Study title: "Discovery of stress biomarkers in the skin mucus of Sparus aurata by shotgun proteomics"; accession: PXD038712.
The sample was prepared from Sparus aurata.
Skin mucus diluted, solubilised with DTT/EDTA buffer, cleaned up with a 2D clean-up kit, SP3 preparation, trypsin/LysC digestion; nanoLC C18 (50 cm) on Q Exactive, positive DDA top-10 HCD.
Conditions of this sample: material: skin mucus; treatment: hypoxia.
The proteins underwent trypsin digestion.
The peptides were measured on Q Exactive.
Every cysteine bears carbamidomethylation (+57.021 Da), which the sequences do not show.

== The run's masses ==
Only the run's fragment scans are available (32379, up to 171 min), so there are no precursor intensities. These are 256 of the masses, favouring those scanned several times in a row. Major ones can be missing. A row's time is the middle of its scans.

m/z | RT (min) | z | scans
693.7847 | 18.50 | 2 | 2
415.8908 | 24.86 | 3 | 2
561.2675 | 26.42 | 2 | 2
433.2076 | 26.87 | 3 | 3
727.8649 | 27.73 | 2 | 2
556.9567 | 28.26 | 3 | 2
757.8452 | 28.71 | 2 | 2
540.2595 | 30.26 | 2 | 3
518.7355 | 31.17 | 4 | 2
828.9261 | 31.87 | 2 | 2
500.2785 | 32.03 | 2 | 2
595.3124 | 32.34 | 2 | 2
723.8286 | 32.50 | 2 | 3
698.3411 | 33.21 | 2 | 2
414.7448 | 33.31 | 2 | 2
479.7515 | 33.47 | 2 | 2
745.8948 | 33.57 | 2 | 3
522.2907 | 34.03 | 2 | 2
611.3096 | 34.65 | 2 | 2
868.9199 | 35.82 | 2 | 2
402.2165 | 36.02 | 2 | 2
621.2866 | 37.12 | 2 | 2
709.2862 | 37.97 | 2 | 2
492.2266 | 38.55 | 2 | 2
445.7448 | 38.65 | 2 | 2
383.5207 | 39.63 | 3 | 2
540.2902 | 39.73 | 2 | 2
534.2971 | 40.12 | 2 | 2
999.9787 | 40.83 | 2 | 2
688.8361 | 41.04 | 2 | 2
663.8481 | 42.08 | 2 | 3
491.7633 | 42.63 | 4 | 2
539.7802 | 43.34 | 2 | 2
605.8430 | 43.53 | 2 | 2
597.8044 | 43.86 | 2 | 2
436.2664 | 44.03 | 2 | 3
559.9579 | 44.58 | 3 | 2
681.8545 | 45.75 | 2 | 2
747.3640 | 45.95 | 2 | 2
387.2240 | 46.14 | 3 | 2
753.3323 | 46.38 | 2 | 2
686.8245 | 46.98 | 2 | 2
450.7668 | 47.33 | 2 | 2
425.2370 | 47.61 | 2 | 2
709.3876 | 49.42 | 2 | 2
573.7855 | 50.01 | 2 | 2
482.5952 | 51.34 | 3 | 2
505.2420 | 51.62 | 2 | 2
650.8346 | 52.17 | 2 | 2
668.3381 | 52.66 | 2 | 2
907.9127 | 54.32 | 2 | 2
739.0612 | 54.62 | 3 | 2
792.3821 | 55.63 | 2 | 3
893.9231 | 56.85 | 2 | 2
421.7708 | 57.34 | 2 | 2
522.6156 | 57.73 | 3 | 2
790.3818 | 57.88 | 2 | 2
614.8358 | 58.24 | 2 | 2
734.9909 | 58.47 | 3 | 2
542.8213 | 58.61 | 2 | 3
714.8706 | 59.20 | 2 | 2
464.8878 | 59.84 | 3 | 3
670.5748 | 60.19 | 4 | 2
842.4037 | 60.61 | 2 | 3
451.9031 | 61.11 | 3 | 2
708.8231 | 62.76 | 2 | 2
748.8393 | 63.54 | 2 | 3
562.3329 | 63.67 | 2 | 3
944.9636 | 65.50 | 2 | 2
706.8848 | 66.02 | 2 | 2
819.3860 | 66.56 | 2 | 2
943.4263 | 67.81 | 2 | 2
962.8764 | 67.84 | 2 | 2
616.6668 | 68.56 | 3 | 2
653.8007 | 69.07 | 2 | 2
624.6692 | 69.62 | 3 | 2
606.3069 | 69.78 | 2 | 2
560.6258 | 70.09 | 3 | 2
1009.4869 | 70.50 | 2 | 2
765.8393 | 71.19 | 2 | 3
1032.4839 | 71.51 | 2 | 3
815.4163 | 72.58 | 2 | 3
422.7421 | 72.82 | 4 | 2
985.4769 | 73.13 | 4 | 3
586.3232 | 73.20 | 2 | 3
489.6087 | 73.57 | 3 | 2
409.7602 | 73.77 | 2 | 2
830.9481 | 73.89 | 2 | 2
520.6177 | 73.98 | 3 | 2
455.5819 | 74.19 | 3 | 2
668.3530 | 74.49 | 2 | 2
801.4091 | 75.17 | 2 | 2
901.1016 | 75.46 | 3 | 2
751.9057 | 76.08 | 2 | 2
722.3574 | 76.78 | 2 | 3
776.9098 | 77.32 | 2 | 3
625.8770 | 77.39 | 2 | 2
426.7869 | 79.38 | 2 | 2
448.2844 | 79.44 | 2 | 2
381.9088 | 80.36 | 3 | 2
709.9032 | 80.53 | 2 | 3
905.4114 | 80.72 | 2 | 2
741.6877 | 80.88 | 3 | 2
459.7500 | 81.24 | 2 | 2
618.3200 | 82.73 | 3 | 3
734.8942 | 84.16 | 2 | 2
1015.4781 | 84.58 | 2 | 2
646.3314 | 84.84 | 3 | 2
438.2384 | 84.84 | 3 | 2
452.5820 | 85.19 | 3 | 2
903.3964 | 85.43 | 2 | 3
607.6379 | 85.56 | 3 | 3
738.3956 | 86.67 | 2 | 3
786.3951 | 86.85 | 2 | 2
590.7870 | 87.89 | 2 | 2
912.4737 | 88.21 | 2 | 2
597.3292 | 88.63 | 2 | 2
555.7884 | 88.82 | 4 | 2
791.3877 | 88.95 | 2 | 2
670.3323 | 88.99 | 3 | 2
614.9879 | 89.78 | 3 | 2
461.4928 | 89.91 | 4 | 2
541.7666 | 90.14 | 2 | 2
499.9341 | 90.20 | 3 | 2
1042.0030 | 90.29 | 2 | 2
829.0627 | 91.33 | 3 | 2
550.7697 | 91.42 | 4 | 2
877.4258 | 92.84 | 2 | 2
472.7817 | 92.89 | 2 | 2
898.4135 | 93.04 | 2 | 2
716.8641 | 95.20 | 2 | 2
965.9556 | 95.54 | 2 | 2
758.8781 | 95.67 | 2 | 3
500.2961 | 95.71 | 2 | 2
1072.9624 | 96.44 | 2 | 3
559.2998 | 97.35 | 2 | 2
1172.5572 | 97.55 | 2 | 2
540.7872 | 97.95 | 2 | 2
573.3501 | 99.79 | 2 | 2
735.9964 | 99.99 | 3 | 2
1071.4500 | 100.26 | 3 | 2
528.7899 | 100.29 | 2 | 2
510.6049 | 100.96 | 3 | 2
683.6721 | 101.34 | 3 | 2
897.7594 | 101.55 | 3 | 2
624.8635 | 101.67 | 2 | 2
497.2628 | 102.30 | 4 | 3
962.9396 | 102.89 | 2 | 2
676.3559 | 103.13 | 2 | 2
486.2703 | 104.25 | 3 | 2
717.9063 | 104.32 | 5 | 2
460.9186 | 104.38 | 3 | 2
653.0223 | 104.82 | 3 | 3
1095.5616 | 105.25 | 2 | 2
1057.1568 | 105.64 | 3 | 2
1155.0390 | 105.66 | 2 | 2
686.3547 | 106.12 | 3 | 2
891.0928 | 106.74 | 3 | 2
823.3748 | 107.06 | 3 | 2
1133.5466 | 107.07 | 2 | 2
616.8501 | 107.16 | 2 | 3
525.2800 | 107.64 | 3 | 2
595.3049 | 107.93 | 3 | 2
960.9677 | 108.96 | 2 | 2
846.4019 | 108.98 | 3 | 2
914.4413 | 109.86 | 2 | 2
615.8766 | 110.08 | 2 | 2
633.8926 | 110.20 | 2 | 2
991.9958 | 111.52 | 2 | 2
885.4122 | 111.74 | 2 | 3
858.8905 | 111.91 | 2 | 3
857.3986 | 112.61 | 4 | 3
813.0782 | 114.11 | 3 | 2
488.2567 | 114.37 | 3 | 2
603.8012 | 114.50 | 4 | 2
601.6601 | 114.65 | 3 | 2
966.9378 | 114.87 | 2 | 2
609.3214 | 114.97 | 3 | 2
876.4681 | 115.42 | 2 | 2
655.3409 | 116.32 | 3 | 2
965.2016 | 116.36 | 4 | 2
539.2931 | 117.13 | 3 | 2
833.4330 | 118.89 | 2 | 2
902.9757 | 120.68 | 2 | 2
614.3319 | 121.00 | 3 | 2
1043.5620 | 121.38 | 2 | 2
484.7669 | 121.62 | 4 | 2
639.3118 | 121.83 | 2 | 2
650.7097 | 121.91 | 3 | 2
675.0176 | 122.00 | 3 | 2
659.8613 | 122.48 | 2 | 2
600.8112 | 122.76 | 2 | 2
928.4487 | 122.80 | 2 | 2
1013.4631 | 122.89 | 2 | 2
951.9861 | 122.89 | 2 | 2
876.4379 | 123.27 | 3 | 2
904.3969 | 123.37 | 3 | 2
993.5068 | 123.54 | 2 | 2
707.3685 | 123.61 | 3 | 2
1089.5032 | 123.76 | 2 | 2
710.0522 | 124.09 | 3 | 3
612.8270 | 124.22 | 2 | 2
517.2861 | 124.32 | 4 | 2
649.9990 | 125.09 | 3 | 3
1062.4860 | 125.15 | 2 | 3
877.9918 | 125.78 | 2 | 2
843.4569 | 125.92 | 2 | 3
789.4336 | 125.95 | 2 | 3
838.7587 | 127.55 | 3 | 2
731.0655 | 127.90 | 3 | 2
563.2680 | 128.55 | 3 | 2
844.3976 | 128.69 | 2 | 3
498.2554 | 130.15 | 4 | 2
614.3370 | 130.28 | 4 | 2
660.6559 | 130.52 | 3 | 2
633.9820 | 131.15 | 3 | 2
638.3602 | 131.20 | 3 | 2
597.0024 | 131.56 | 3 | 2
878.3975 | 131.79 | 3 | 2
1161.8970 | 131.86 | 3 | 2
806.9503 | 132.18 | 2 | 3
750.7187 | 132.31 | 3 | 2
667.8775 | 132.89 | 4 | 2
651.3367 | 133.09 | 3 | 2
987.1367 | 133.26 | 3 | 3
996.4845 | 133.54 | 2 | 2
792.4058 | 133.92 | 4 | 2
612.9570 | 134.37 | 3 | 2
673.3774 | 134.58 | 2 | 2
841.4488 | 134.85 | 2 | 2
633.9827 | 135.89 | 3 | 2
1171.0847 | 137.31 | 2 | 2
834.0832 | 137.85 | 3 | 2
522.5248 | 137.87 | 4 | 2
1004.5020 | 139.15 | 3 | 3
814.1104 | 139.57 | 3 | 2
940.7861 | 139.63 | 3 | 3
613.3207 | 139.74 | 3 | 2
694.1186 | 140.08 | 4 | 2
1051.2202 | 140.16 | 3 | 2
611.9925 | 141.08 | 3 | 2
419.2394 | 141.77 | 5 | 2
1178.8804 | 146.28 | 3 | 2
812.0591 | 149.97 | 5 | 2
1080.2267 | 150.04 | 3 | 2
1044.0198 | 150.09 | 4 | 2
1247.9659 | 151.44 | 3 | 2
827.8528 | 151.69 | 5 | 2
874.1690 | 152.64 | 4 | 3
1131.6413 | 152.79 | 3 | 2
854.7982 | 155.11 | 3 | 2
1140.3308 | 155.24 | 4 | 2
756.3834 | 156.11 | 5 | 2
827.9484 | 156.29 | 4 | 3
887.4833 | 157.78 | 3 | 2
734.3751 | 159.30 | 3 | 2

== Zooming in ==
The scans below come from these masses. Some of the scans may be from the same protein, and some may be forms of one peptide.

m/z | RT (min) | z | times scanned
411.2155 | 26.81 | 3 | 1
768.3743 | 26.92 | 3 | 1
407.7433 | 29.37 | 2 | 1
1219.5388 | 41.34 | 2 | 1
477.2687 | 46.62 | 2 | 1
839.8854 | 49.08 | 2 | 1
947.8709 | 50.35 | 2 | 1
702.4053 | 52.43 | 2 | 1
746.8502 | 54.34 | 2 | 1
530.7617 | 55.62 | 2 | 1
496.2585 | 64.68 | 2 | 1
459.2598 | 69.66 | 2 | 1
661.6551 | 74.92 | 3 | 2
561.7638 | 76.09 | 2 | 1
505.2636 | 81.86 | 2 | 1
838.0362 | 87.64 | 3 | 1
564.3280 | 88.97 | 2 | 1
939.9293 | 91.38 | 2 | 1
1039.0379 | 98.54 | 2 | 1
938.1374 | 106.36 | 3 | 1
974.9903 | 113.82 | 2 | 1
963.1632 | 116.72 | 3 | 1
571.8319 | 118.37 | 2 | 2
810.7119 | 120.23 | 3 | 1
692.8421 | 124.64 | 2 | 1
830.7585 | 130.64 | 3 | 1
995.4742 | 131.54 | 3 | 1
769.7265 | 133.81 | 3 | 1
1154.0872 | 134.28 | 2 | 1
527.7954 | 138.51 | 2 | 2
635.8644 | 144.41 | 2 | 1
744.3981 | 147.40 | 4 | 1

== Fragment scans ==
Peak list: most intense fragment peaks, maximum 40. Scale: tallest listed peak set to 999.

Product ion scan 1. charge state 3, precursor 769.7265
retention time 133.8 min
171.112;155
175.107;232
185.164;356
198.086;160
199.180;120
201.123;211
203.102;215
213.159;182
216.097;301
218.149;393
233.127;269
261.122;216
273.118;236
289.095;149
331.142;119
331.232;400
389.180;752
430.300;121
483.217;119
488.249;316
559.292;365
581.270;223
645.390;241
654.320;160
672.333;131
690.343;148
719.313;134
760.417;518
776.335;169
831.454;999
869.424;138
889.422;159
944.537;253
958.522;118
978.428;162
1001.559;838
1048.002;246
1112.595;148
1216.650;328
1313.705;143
Rank 1: TTPYQVACGISQGLADNTVIAK (high)
Identified fragments:
int(VA) 171.112
a2+ 175.107
int(VI-CO) 185.164
int(SQ-H2O) 198.086
y2-NH3+ 201.123
b2+ 203.102
int(VI) 213.159
int(SQ) 216.097
y2+ 218.149
int(PY-CO) 233.127
int(PY) 261.122
int(SQG) 273.118
int(ACG) 289.095
int(VAC) 331.142
y3+ 331.232
int(PYQ) 389.180
y4+ 430.300
int(PYQV) 488.249
y6+ 645.390
b6-H2O+ 672.333
b6+ 690.343
int(PYQVAC) 719.313
y7+ 760.417
y8+ 831.454
y9+ 944.537
b9+ 978.428
y10+ 1001.559
y11-NH3+ 1112.595
y12+ 1216.650

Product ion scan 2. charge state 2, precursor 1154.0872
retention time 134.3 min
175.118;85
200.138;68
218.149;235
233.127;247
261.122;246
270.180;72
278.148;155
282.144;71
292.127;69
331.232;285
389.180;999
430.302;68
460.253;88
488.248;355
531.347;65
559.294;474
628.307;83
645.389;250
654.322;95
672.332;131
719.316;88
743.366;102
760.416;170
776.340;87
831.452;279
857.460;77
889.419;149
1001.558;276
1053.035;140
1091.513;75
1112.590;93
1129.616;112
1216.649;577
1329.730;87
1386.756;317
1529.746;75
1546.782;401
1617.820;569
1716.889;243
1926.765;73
Same neutral mass as scan 1, at another charge and at about the same time. The peaks in common include scan 1's y2+, y3+, y4+, y6+, y7+, y8+, y10+ and y12+.
Rank 1: TTPYQVACGISQGLADNTVIAK (high)
Identified fragments:
y2-H2O+ 200.138
y2+ 218.149
int(PY-CO) 233.127
int(PY) 261.122
b3-H2O+ 282.144
int(YQ) 292.127
y3+ 331.232
int(PYQ) 389.180
y4+ 430.302
int(PYQV) 488.248
y5+ 531.347
y6+ 645.389
b6-H2O+ 672.332
int(PYQVAC) 719.316
b7-H2O+ 743.366
y7+ 760.416
y8+ 831.452
y10+ 1001.558
y20++ 1053.035
b10+ 1091.513
y11-NH3+ 1112.590
y11+ 1129.616
y12+ 1216.649
y13+ 1329.730
y14+ 1386.756
b15-H2O+ 1529.746
y15+ 1546.782
y16+ 1617.820
y17+ 1716.889

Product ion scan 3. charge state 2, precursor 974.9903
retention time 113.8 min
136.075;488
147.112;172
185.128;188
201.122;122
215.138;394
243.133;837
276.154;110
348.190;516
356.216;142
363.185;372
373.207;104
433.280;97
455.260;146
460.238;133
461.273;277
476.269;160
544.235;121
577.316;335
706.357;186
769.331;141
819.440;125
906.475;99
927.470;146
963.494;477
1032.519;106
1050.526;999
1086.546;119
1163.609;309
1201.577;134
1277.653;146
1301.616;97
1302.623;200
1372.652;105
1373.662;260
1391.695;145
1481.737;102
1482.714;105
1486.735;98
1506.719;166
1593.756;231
Rank 1: LELSDNNLSGSLETLSEK (high)
Identified fragments:
y1+ 147.112
int(LS) 201.122
a2+ 215.138
b2+ 243.133
y2+ 276.154
b3+ 356.216
y3+ 363.185
y4+ 476.269
y5+ 577.316
y6+ 706.357
b7-NH3+ 769.331
y7+ 819.440
y8+ 906.475
y9+ 963.494
y10-H2O+ 1032.519
y10+ 1050.526
y11+ 1163.609
y12+ 1277.653
b13+ 1372.652
y13+ 1391.695
y14+ 1506.719
y15+ 1593.756

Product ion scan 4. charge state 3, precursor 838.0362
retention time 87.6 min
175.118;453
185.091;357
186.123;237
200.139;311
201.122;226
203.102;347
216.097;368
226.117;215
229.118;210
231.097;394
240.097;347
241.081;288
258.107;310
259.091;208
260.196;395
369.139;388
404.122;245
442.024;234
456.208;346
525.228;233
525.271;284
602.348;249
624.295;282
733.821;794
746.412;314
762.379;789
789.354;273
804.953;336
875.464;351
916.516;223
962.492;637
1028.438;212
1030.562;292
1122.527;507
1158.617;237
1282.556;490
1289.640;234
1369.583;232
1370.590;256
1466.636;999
Rank 1: TEGSVSVEEQPSCCSLCQDVLK (high)
Identified fragments:
int(PS) 185.091
int(SL) 201.122
a2+ 203.102
int(QP) 226.117
int(VE) 229.118
b2+ 231.097
int(EQ-H2O) 240.097
int(EE-H2O) 241.081
int(EQ) 258.107
int(EE) 259.091
y2+ 260.196
int(CQD) 404.122
b5-H2O+ 456.208
y5+ 602.348
y12++ 733.821
y6+ 762.379
b8+ 789.354
y7+ 875.464
y8+ 962.492
b10-H2O+ 1028.438
y9+ 1122.527
y10+ 1282.556
y11+ 1369.583
y11+ isotope 1370.590
y12+ 1466.636

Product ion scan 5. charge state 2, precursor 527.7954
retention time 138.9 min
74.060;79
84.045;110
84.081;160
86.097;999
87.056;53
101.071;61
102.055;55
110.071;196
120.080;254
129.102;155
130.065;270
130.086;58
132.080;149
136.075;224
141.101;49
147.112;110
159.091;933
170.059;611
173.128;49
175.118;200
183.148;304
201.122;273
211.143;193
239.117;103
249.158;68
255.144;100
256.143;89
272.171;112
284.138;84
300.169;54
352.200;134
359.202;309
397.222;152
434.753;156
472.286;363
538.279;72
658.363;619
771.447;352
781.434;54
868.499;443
Rank 1: WPLWLSPR (medium) / WPLWISPR (very low)
Identified fragments, assuming the first:
L/I immonium 86.097
W immonium 159.091
int(LS-CO) 173.128
y1+ 175.118
int(PL-CO) 183.148
int(LS) 201.122
int(PL) 211.143
y2-NH3+ 255.144
a2+ 256.143
y2+ 272.171
b2+ 284.138
int(LW) 300.169
y3+ 359.202
b3+ 397.222
y7++ 434.753
y4+ 472.286
y5+ 658.363
y6+ 771.447
y7+ 868.499

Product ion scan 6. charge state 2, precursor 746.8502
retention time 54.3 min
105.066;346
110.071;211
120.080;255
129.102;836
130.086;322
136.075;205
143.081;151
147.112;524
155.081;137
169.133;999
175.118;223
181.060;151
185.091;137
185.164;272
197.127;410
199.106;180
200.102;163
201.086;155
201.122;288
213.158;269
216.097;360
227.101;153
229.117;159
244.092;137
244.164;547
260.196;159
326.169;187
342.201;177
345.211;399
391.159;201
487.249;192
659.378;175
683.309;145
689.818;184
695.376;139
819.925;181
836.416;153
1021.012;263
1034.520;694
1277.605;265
Rank 1: AAEGSSIFDGAPENK (low)
Identified fragments:
F immonium 120.080
y1-H2O+ 129.102
y1-NH3+ 130.086
b2+ 143.081
y1+ 147.112
y4+ 487.249

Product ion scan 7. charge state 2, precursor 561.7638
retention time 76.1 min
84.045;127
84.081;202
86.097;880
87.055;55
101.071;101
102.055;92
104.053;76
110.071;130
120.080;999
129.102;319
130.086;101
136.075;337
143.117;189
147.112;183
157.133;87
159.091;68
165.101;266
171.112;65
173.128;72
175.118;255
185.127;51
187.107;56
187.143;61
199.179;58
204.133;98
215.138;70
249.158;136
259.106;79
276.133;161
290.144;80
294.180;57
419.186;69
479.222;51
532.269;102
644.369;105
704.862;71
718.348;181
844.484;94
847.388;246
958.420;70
Rank 1: FQEWLEDR (high)
Identified fragments:
E-H2O immonium 84.045
L/I immonium 86.097
Q immonium 101.071
E immonium 102.055
F immonium 120.080
W immonium 159.091
y1+ 175.118
b2-NH3+ 259.106
b2+ 276.133
y2+ 290.144
y3+ 419.186
y7-H2O++ 479.222
y4+ 532.269
y5+ 718.348
y6+ 847.388
y7-NH3+ 958.420

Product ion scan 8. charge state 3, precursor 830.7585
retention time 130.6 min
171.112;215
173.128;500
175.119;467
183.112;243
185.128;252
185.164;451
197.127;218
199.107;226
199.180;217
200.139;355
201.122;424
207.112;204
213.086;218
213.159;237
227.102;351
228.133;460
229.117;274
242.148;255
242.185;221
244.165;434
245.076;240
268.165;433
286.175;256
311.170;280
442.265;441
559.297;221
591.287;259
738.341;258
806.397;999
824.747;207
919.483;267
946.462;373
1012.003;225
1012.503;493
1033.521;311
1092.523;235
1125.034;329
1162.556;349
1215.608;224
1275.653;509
Rank 1: LKDEIAEVTSEIENLGSTEERK (fairly high)
Identified fragments:
b2+ 242.185
y7+ 806.397
p-H2O+++ 824.747
y8+ 919.483
y17++ 946.462
y9+ 1033.521
y20++ 1125.034
y10+ 1162.556
b11+ 1215.608
y11+ 1275.653

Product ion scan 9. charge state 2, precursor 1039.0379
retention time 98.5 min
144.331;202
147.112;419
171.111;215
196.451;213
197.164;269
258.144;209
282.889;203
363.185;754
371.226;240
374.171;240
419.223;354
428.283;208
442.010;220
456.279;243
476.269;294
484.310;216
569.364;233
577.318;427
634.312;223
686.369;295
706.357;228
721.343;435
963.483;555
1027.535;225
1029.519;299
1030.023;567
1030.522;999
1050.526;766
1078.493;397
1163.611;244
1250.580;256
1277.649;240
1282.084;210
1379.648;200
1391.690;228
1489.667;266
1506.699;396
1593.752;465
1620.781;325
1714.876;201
Against scan 3, this peptide measures about 128.10 Da heavier. Shared peaks include scan 3's y4+, y5+, y6+, y10+, y11+, y12+, y13+ and y15+. Moved by the same mass: scan 3's b2+ to 371.226 (b3+ here), b3+ to 484.310 (b4+ here).
Rank 1: KLELSDNNLSGSLETLSEK (high)
Identified fragments:
y1+ 147.112
y2-H2O+ 258.144
y3+ 363.185
b3+ 371.226
y4+ 476.269
b4+ 484.310
y5+ 577.318
b6+ 686.369
y6+ 706.357
b9+ 1027.535
p-H2O++ 1030.023
p-NH3++ 1030.522
y10+ 1050.526
y11+ 1163.611
y12+ 1277.649
y13+ 1391.690
y15+ 1593.752
b16+ 1714.876
Probable co-eluting peptide: KLDVLQQTADEISSQTGNK, 2+, precursor 1038.03. Ions: y4+ 419.223, b4+ 456.279, b5+ 569.364, y6+ 634.312, y7+ 721.343, y10+ 1078.493, y12+ 1250.580, y14+ 1506.699

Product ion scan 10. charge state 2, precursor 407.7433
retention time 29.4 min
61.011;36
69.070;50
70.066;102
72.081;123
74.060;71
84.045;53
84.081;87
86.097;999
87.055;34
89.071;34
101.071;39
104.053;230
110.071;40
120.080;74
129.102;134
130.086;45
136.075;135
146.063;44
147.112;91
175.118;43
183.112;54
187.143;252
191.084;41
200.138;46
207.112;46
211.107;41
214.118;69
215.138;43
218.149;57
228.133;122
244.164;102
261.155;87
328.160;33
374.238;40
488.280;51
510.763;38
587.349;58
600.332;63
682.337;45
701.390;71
Rank 1: KPTNINK (low) / VNLNNIK (very low) / VNVQLNK (very low)
Identified fragments, assuming the first:
P immonium 70.066
T immonium 74.060
K-NH3 immonium 84.081
L/I immonium 86.097
N immonium 87.055
y1-H2O+ 129.102
y1-NH3+ 130.086
y1+ 147.112
y2+ 261.155
y3+ 374.238
y4+ 488.280

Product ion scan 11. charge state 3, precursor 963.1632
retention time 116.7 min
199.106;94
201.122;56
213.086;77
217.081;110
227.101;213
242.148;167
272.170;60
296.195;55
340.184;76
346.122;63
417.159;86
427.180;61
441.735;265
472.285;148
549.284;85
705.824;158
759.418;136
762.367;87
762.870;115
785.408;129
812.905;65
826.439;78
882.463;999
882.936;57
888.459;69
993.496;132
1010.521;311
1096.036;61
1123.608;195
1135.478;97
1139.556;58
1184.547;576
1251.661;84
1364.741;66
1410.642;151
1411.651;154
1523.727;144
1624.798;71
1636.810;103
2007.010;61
Rank 1: LRQALEDEGGDPEIIQIQPPTDSLPR (fairly high)
Identified fragments:
int(PT) 199.106
int(SL) 201.122
int(DP) 213.086
int(TD) 217.081
int(PE) 227.101
int(IQ) 242.148
y2+ 272.170
int(PEI) 340.184
y8++ 441.735
y4+ 472.285
b13++ 705.824
b14++ 762.367
b14++ isotope 762.870
y7+ 785.408
b7+ 826.439
y8+ 882.463
b16++ 882.936
y9-NH3+ 993.496
y9+ 1010.521
y10+ 1123.608
b11+ 1184.547
y11+ 1251.661
y12+ 1364.741
b13+ 1410.642
b13+ isotope 1411.651
b14+ 1523.727
b15+ 1636.810

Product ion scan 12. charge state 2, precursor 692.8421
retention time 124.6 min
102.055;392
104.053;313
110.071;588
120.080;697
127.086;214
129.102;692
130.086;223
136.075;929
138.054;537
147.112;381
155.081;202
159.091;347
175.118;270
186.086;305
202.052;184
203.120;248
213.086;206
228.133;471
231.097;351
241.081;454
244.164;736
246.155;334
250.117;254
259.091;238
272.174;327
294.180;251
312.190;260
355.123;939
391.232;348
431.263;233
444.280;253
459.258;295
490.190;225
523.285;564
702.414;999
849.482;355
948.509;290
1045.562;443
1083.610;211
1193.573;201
Rank 1: EENYFPTLFPK (high)
Identified fragments:
a1+ 102.055
F immonium 120.080
y1-H2O+ 129.102
y1-NH3+ 130.086
Y immonium 136.075
y1+ 147.112
a2+ 231.097
b2-H2O+ 241.081
y2+ 244.164
b2+ 259.091
y5-H2O++ 294.180
int(PTL) 312.190
b3-H2O+ 355.123
y3+ 391.232
int(FPTL) 459.258
y6+ 702.414
y7+ 849.482

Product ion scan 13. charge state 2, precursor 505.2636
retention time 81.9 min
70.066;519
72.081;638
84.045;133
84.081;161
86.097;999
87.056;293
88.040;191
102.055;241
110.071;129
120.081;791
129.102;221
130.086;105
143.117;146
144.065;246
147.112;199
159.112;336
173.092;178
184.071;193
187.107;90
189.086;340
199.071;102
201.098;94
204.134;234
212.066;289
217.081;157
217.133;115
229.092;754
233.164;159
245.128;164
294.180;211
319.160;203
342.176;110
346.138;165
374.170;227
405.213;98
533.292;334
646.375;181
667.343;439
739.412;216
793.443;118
Rank 1: DTFITLDGK (high)
Identified fragments:
K-NH3 immonium 84.081
L/I immonium 86.097
a1+ 88.040
F immonium 120.081
y1-H2O+ 129.102
y1-NH3+ 130.086
y1+ 147.112
y2-NH3+ 187.107
a2+ 189.086
b2-H2O+ 199.071
y2+ 204.134
b2+ 217.081
y3+ 319.160
b3-H2O+ 346.138
y5+ 533.292
y6+ 646.375
y7+ 793.443

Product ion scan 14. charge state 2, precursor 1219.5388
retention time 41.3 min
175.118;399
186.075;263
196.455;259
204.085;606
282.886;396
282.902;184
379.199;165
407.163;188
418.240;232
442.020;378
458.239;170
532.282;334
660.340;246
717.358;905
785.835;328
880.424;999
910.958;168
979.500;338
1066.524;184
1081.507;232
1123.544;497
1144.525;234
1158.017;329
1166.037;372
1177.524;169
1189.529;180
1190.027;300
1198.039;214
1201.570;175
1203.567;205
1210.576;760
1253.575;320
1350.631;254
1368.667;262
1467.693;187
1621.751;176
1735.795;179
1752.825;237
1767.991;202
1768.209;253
Rank 1: unidentified

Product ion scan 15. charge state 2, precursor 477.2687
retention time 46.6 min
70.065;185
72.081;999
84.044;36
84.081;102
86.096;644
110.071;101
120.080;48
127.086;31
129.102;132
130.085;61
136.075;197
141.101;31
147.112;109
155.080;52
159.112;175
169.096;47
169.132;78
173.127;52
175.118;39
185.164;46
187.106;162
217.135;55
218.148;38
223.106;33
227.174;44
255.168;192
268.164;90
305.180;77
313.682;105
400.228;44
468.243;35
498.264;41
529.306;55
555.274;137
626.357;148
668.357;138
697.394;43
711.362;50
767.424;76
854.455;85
Rank 1: VSVLSYSAK (high)
Identified fragments:
V immonium 72.081
K-NH3 immonium 84.081
L/I immonium 86.096
y1-H2O+ 129.102
y1-NH3+ 130.085
Y immonium 136.075
y1+ 147.112
a2+ 159.112
b2-H2O+ 169.096
b2+ 187.106
y2+ 218.148
b3-H2O+ 268.164
y3+ 305.180
y4+ 468.243
y5+ 555.274
y6+ 668.357
y7+ 767.424
y8+ 854.455

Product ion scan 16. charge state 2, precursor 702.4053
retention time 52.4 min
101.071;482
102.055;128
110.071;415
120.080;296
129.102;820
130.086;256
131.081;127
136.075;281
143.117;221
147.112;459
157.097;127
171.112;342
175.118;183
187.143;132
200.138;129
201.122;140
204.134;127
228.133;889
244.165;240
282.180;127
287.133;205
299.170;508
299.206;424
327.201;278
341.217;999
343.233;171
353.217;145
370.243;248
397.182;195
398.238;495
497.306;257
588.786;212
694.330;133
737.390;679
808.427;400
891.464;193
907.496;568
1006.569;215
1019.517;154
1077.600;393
Rank 1: VAGVAVVAPNANPPK (high)
Identified fragments:
y1-H2O+ 129.102
y1-NH3+ 130.086
a2+ 143.117
y1+ 147.112
int(GV) 157.097
b2+ 171.112
a3+ 200.138
b3+ 228.133
y2+ 244.165
int(AGVA) 299.170
a4+ 299.206
b4+ 327.201
y3+ 341.217
a5+ 370.243
int(PNAN) 397.182
b5+ 398.238
b6+ 497.306
y7+ 737.390
y8+ 808.427
y9+ 907.496
y10+ 1006.569
y11+ 1077.600

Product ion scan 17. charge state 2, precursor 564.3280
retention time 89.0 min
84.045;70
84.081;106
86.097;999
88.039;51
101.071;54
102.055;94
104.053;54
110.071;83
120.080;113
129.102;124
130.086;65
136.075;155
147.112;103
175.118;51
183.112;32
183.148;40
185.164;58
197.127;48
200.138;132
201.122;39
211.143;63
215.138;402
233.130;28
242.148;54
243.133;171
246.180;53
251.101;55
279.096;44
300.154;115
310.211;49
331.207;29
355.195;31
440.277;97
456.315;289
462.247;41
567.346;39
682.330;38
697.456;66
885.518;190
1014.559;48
Rank 1: LEGMLQPLVK (high)
Identified fragments:
E-H2O immonium 84.045
K-NH3 immonium 84.081
L/I immonium 86.097
Q immonium 101.071
E immonium 102.055
M immonium 104.053
y1-H2O+ 129.102
y1-NH3+ 130.086
y1+ 147.112
int(PL-CO) 183.148
int(PL) 211.143
a2+ 215.138
int(LQ) 242.148
b2+ 243.133
y2+ 246.180
b3+ 300.154
int(PLV) 310.211
y4+ 456.315
y5-NH3+ 567.346
y6+ 697.456
y8+ 885.518
y9+ 1014.559

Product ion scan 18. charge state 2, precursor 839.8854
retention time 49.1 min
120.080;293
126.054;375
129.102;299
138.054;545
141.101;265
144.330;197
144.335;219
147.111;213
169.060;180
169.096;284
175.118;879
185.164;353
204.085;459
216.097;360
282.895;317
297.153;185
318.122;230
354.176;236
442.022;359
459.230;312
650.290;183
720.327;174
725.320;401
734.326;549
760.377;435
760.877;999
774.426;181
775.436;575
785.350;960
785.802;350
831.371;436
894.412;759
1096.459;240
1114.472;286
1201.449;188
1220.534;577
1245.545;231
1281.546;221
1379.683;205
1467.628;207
Rank 1: SQSRPNDIMSEVCR (fairly high)
Identified fragments:
y1+ 175.118
b2+ 216.097
y2-NH3+ 318.122
b4+ 459.230
y5+ 650.290
b7+ 785.350
p-NH3++ 831.371
y7+ 894.412
y10+ 1220.534
b11+ 1245.545

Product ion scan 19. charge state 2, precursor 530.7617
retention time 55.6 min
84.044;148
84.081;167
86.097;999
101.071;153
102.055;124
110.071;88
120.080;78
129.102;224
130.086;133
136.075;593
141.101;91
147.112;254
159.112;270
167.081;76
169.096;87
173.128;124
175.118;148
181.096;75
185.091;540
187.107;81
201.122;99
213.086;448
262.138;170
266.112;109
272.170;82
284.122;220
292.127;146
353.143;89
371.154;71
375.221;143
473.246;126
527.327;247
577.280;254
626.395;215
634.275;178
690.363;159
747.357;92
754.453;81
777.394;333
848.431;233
Rank 1: DPASLSDLDK (high)
Identified fragments:
K-NH3 immonium 84.081
L/I immonium 86.097
y1-H2O+ 129.102
y1-NH3+ 130.086
int(PA-CO) 141.101
y1+ 147.112
int(PA) 169.096
int(SL-CO) 173.128
a2+ 185.091
int(SL) 201.122
b2+ 213.086
y2+ 262.138
b3-H2O+ 266.112
b3+ 284.122
b4-H2O+ 353.143
b4+ 371.154
y3+ 375.221
y9++ 473.246
y5+ 577.280
y6+ 690.363
y7+ 777.394
y8+ 848.431

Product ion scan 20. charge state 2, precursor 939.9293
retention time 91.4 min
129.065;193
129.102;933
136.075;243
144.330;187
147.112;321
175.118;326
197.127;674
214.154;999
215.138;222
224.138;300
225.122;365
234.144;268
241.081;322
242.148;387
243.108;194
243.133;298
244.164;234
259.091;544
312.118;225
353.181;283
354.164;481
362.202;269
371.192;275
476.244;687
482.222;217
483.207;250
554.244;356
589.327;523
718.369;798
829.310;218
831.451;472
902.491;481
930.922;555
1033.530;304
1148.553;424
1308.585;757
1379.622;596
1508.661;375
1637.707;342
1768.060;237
Rank 1: QLEEACDMALELNQSK (high)
Identified fragments:
y1-H2O+ 129.102
y1+ 147.112
a2+ 214.154
int(LE-CO) 215.138
b2-H2O+ 224.138
b2-NH3+ 225.122
y2+ 234.144
int(EE-H2O) 241.081
b2+ 242.148
int(NQ) 243.108
int(LE) 243.133
int(EE) 259.091
b3-H2O+ 353.181
b3-NH3+ 354.164
y3+ 362.202
b3+ 371.192
y4+ 476.244
b4-H2O+ 482.222
b4-NH3+ 483.207
b5-NH3+ 554.244
y5+ 589.327
y6+ 718.369
y7+ 831.451
y8+ 902.491
p-H2O++ 930.922
y9+ 1033.530
y10+ 1148.553
y11+ 1308.585
y12+ 1379.622
y13+ 1508.661
y14+ 1637.707

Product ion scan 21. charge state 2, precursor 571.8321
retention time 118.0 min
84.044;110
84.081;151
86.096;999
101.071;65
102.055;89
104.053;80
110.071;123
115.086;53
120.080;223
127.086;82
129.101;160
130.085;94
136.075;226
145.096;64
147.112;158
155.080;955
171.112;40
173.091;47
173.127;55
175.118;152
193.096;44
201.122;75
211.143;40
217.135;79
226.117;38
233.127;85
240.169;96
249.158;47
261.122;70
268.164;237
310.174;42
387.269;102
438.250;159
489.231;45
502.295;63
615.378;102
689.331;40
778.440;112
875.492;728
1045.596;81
Rank 1: PGLPYLDIVR (high)
Identified fragments:
L/I immonium 86.096
a2+ 127.086
Y immonium 136.075
b2+ 155.080
int(GL) 171.112
y1+ 175.118
int(LP) 211.143
int(PY-CO) 233.127
a3+ 240.169
int(PY) 261.122
b3+ 268.164
y3+ 387.269
y7++ 438.250
int(PYLD) 489.231
y4+ 502.295
y5+ 615.378
y6+ 778.440
y7+ 875.492
y9+ 1045.596

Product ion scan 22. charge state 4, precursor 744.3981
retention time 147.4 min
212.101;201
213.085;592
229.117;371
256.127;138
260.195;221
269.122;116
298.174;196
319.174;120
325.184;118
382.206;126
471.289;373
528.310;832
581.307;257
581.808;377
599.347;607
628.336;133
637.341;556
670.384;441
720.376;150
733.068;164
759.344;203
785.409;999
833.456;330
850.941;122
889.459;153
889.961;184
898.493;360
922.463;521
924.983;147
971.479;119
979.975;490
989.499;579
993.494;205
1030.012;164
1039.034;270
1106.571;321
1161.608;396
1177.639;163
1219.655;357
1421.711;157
Rank 1: GVQGAHGLLCLLSDKIDAEVLDAAGPNLK (high)
Identified fragments:
int(PN) 212.101
int(ID) 229.117
y2+ 260.195
int(GPN) 269.122
int(PNL) 325.184
int(GPNL) 382.206
y4+ 471.289
y5+ 528.310
y6+ 599.347
y7+ 670.384
b8+ 720.376
y8+ 785.409
b9+ 833.456
b17++ 889.459
b17++ isotope 889.961
y9+ 898.493
b18++ 924.983
b19++ 989.499
b10+ 993.494
b20++ 1039.034
b11+ 1106.571
b12+ 1219.655
b14+ 1421.711

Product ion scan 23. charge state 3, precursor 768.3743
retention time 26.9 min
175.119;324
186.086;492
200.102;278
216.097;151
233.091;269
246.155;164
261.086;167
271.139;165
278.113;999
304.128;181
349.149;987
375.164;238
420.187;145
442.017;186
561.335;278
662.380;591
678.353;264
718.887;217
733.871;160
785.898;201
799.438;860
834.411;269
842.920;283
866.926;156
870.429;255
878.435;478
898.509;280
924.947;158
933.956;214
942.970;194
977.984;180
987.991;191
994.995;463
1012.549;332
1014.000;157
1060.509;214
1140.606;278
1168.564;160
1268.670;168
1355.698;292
Rank 1: YNAAQANSQSQQNVHTTTLAR (high)
Identified fragments:
y1+ 175.119
int(NA) 186.086
int(AQ) 200.102
int(SQ) 216.097
y2+ 246.155
b2-NH3+ 261.086
int(AAQ) 271.139
b2+ 278.113
b3+ 349.149
b4+ 420.187
y5+ 561.335
y6+ 662.380
y12++ 678.353
y13-NH3++ 733.871
y14++ 785.898
y7+ 799.438
y15-NH3++ 834.411
y15++ 842.920
y16++ 878.435
y8+ 898.509
y17-NH3++ 933.956
y18++ 977.984
y9+ 1012.549
y10+ 1140.606
y11+ 1268.670
y12+ 1355.698

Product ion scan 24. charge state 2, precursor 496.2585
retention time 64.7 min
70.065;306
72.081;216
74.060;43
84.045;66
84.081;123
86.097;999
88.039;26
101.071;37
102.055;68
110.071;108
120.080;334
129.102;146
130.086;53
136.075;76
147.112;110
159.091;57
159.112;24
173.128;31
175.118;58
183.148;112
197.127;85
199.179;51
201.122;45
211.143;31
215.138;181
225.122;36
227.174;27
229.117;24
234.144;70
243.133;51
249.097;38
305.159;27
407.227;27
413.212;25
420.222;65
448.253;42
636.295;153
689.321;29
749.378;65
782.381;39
Rank 1: ELISEWSK (high)
Identified fragments:
E-H2O immonium 84.045
K-NH3 immonium 84.081
L/I immonium 86.097
a1+ 102.055
y1-H2O+ 129.102
y1-NH3+ 130.086
y1+ 147.112
W immonium 159.091
int(IS-CO) 173.128
int(LI-CO) 199.179
int(IS) 201.122
a2+ 215.138
b2-H2O+ 225.122
int(LI) 227.174
y2+ 234.144
b2+ 243.133
y3+ 420.222
y5+ 636.295
y6+ 749.378

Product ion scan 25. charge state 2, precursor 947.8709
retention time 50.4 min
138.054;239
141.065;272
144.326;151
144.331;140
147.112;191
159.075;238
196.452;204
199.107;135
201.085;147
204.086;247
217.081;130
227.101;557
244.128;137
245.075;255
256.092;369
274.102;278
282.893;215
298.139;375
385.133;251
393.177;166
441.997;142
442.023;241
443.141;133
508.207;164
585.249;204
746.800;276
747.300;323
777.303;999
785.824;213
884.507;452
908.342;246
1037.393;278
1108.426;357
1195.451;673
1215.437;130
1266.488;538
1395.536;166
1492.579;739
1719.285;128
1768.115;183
Rank 1: GTDEPEASAEMGPDDDMK (high)
Identified fragments:
b2-H2O+ 141.065
y1+ 147.112
b2+ 159.075
int(EP-CO) 199.107
int(EA) 201.085
int(TD) 217.081
int(EP) 227.101
int(DE) 245.075
b3-H2O+ 256.092
b3+ 274.102
int(PEA) 298.139
b4-H2O+ 385.133
y3+ 393.177
int(PDDD) 443.141
y4+ 508.207
int(PEASAE) 585.249
y14++ 746.800
y14++ isotope 747.300
y7+ 777.303
y8+ 908.342
y9+ 1037.393
y10+ 1108.426
y11+ 1195.451
y12+ 1266.488
y13+ 1395.536
y14+ 1492.579

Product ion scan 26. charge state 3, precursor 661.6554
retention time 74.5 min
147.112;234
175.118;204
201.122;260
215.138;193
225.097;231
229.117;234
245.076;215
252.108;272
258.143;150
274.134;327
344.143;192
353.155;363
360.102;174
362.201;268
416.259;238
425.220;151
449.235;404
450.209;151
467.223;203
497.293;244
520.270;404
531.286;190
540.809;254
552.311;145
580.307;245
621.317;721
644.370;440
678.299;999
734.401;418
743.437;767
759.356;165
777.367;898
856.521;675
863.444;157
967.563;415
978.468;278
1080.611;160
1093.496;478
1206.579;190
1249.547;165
Rank 1: HNTPPMVLDDELTASSQK (high)
Identified fragments:
y1+ 147.112
int(LD-CO) 201.122
int(LT) 215.138
int(LD) 229.117
int(DE) 245.076
b2+ 252.108
y2-NH3+ 258.143
b5++ 274.134
int(LDD) 344.143
b3+ 353.155
int(DDE) 360.102
y3+ 362.201
int(PPMV) 425.220
y4+ 449.235
b4+ 450.209
y5+ 520.270
y6+ 621.317
b6+ 678.299
y7+ 734.401
b7-H2O+ 759.356
b7+ 777.367
y8+ 863.444
y9+ 978.468
y10+ 1093.496
y11+ 1206.579
b11+ 1249.547
Probable co-eluting peptide: LESHLVLDQLR, 2+, precursor 661.88. Ions: y1+ 175.118, y3+ 416.259, b4+ 467.223, y4+ 531.286, b5+ 580.307, y5+ 644.370, y6+ 743.437, y7+ 856.521, y9+ 1080.611

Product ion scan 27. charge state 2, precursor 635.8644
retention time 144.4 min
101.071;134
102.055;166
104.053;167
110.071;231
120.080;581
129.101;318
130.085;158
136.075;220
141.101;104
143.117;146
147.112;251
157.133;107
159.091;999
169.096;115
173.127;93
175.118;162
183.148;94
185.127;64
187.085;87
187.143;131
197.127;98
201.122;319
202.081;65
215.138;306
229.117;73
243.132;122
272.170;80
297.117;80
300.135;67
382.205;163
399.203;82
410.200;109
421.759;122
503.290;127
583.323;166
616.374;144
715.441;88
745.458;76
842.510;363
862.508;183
Rank 1: ELWPAMVLAIK (fairly high)
Identified fragments:
a1+ 102.055
M immonium 104.053
y1-H2O+ 129.101
y1-NH3+ 130.085
y1+ 147.112
W immonium 159.091
a2+ 215.138
b2+ 243.132
int(PAM) 300.135
int(PAMV) 399.203
y8++ 421.759
int(PAMVLA) 583.323
y7+ 745.458
y8+ 842.510

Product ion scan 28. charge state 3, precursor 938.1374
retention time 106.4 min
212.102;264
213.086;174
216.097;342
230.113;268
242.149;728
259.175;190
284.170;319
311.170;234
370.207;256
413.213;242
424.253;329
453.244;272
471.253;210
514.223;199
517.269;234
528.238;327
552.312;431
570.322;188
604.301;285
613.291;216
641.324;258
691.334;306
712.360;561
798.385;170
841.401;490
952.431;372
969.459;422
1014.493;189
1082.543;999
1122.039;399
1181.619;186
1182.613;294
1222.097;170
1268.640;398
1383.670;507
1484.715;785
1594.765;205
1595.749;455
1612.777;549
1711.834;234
Rank 1: AGLQTVSQTNTVQTDSVLQEALDEHK (high)
Identified fragments:
int(QT-H2O) 212.102
int(SQ) 216.097
int(QT) 230.113
b3+ 242.149
y2+ 284.170
b4+ 370.207
y3+ 413.213
b5-H2O+ 453.244
b5+ 471.253
y4+ 528.238
b6-H2O+ 552.312
b6+ 570.322
y5+ 641.324
y6+ 712.360
y14-NH3++ 798.385
y7+ 841.401
y8-NH3+ 952.431
y8+ 969.459
y18++ 1014.493
y9+ 1082.543
y20++ 1122.039
y10+ 1181.619
b12-H2O+ 1182.613
y22++ 1222.097
y11+ 1268.640
y12+ 1383.670
y13+ 1484.715
y14-H2O+ 1594.765
y14-NH3+ 1595.749
y14+ 1612.777
y15+ 1711.834

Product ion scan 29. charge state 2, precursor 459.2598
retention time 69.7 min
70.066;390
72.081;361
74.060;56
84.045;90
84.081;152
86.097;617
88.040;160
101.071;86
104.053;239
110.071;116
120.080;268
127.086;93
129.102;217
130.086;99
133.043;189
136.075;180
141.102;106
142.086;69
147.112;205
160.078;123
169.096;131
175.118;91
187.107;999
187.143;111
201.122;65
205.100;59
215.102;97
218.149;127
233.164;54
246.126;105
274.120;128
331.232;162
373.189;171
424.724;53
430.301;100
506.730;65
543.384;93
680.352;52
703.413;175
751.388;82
Rank 1: DVCLVLAK (high)
Identified fragments:
V immonium 72.081
K-NH3 immonium 84.081
L/I immonium 86.097
a1+ 88.040
y1-H2O+ 129.102
y1-NH3+ 130.086
C(cam) immonium 133.043
y1+ 147.112
a2+ 187.107
y2-NH3+ 201.122
b2+ 215.102
y2+ 218.149
int(CL-CO) 246.126
int(CL) 274.120
y3+ 331.232
int(VCL) 373.189
y4+ 430.301
y5+ 543.384
y6+ 703.413

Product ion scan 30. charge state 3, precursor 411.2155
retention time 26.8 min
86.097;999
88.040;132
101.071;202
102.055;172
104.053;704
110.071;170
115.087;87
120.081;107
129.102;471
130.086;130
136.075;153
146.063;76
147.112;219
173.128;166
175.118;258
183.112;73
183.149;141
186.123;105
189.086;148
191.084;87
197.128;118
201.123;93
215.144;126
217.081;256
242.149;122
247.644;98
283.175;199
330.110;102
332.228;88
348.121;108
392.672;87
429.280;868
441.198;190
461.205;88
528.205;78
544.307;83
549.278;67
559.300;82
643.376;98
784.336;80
Rank 1: MSELQVDPGKK (high)
Identified fragments:
L/I immonium 86.097
D immonium 88.040
Q immonium 101.071
E immonium 102.055
M immonium 104.053
y1-H2O+ 129.102
y1-NH3+ 130.086
y1+ 147.112
int(GK) 186.123
int(SE-CO) 189.086
a2+ 191.084
y4++ 215.144
int(SE) 217.081
int(LQ) 242.149
int(PGK) 283.175
b3-H2O+ 330.110
y3+ 332.228
b3+ 348.121
y4+ 429.280
b4+ 461.205
y5+ 544.307
y6+ 643.376

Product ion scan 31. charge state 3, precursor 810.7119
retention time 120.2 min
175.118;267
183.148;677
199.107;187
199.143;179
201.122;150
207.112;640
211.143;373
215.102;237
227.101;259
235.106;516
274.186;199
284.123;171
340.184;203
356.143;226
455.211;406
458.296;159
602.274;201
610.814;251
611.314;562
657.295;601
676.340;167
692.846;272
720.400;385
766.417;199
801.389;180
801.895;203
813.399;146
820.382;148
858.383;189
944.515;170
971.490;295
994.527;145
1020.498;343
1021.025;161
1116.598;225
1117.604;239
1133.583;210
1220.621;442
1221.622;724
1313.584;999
Rank 1: PLEDFISDSLPDNSSHCLEVR (high)
Identified fragments:
y1+ 175.118
a2+ 183.148
b2+ 211.143
y2+ 274.186
b3+ 340.184
b4+ 455.211
b5+ 602.274
y11++ 657.295
y5+ 676.340
y6+ 813.399
y15++ 858.383
y11+ 1313.584

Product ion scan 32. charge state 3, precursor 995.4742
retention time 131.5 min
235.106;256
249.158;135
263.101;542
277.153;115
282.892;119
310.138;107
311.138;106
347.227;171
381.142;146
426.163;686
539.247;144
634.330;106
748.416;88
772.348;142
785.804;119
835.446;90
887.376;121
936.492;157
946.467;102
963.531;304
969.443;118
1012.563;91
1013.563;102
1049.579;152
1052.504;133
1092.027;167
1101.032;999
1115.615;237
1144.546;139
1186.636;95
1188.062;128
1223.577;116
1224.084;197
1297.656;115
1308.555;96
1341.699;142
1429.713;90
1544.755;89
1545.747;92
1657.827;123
Rank 1: DFYLASSPPDSFLDDQHLTSSGSAVTVK (high)
Identified fragments:
a2+ 235.106
int(YL-CO) 249.158
b2+ 263.101
int(YL) 277.153
int(PPD) 310.138
int(FY) 311.138
y3+ 347.227
b3+ 426.163
b4+ 539.247
y8+ 748.416
y9+ 835.446
y10+ 936.492
y18++ 946.467
y11+ 1049.579
y20++ 1052.504
y21-H2O++ 1092.027
y21++ 1101.032
y22++ 1144.546
y12+ 1186.636
y23++ 1188.062
y24++ 1223.577
y24++ isotope 1224.084
y13-NH3+ 1297.656
y14+ 1429.713
y15+ 1544.755
y15+ isotope 1545.747
y16+ 1657.827

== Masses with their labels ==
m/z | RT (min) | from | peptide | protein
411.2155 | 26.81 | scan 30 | MSELQVDPGKK | TARS1
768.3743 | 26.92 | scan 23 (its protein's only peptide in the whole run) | YNAAQANSQSQQNVHTTTLAR | WDR7 (rests on one peptide)
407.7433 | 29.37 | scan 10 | KPTNINK (only a guess) | CMBL, if the peptide is right
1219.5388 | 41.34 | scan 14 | not assigned | -
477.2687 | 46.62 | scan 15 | VSVLSYSAK | ALAD
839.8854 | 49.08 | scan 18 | SQSRPNDIMSEVCR | PRKAA1
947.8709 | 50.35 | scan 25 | GTDEPEASAEMGPDDDMK | SLTM
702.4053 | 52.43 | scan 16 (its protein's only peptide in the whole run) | VAGVAVVAPNANPPK | NCSTN (rests on one peptide)
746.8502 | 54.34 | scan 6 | AAEGSSIFDGAPENK (uncertain) | TOE1, if the peptide is right
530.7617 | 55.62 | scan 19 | DPASLSDLDK | Cytosolic phospholipase A2 gamma-like (A0A671V3E2)
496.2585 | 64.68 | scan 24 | ELISEWSK | CHMP3
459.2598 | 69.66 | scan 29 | DVCLVLAK | CHMP3
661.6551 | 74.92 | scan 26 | HNTPPMVLDDELTASSQK | Im:7150988 (A0A671YVP4)
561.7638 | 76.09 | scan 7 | FQEWLEDR | CMBL
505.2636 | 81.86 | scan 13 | DTFITLDGK | PARP3
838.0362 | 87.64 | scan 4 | TEGSVSVEEQPSCCSLCQDVLK | NACHT domain-containing protein (A0A671WHH6)
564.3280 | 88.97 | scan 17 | LEGMLQPLVK | ALAD
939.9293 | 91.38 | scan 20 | QLEEACDMALELNQSK | PRPF31
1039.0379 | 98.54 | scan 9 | KLELSDNNLSGSLETLSEK | ANP32E
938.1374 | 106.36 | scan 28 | AGLQTVSQTNTVQTDSVLQEALDEHK | NACHT domain-containing protein (A0A671WHH6)
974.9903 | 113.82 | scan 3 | LELSDNNLSGSLETLSEK | ANP32E
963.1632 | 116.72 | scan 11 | LRQALEDEGGDPEIIQIQPPTDSLPR | SLTM
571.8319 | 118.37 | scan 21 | PGLPYLDIVR | ALAD
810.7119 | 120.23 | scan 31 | PLEDFISDSLPDNSSHCLEVR | ATE1
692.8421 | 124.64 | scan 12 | EENYFPTLFPK | pargl
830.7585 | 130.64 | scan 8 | LKDEIAEVTSEIENLGSTEERK | CYTH1
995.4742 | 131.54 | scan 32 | DFYLASSPPDSFLDDQHLTSSGSAVTVK | PRKAA1
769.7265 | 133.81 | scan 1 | TTPYQVACGISQGLADNTVIAK | TARS1
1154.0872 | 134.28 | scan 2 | TTPYQVACGISQGLADNTVIAK | TARS1
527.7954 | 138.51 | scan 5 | WPLWLSPR (I or L uncertain) | TARS1
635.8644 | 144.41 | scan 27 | ELWPAMVLAIK | TOE1
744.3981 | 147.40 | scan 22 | GVQGAHGLLCLLSDKIDAEVLDAAGPNLK | GRHPR

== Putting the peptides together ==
- Scans 1, 2, 5 and 30: 3 peptides of threonine--tRNA ligase (TARS1, A0A671XGP8). These scans cover residues 10-20, 98-119 and 611-618 of its 722 residues.
- Scans 3 and 9: 2 peptides of Acidic leucine-rich nuclear phosphoprotein 32 family member (ANP32E, A0A671UMS9). These scans cover residues 68-86 of its 250 residues.
- Scans 4 and 28: 2 peptides of NACHT domain-containing protein (A0A671WHH6). These scans cover residues 93-114 and 156-181 of its 792 residues.
- Scans 11 and 25: 2 peptides of SAFB-like, transcription modulator (SLTM, A0A671YC78). These scans cover residues 43-68 and 250-267 of its 1014 residues.
- Scans 15, 17 and 21: 3 peptides of Delta-aminolevulinic acid dehydratase (ALAD, A0A671XVW2). These scans cover residues 78-87, 208-216 and 270-279 of its 346 residues.
- Scans 18 and 32: 2 peptides of 5'-AMP-activated protein kinase catalytic subunit alpha-1 (PRKAA1, A0A671W2A7). These scans cover residues 340-367 and 412-425 of its 571 residues.
- Scans 24 and 29: 2 peptides of Charged multivesicular body protein 3 (CHMP3, A0A671WB25). These scans cover residues 14-21 and 58-65 of its 220 residues.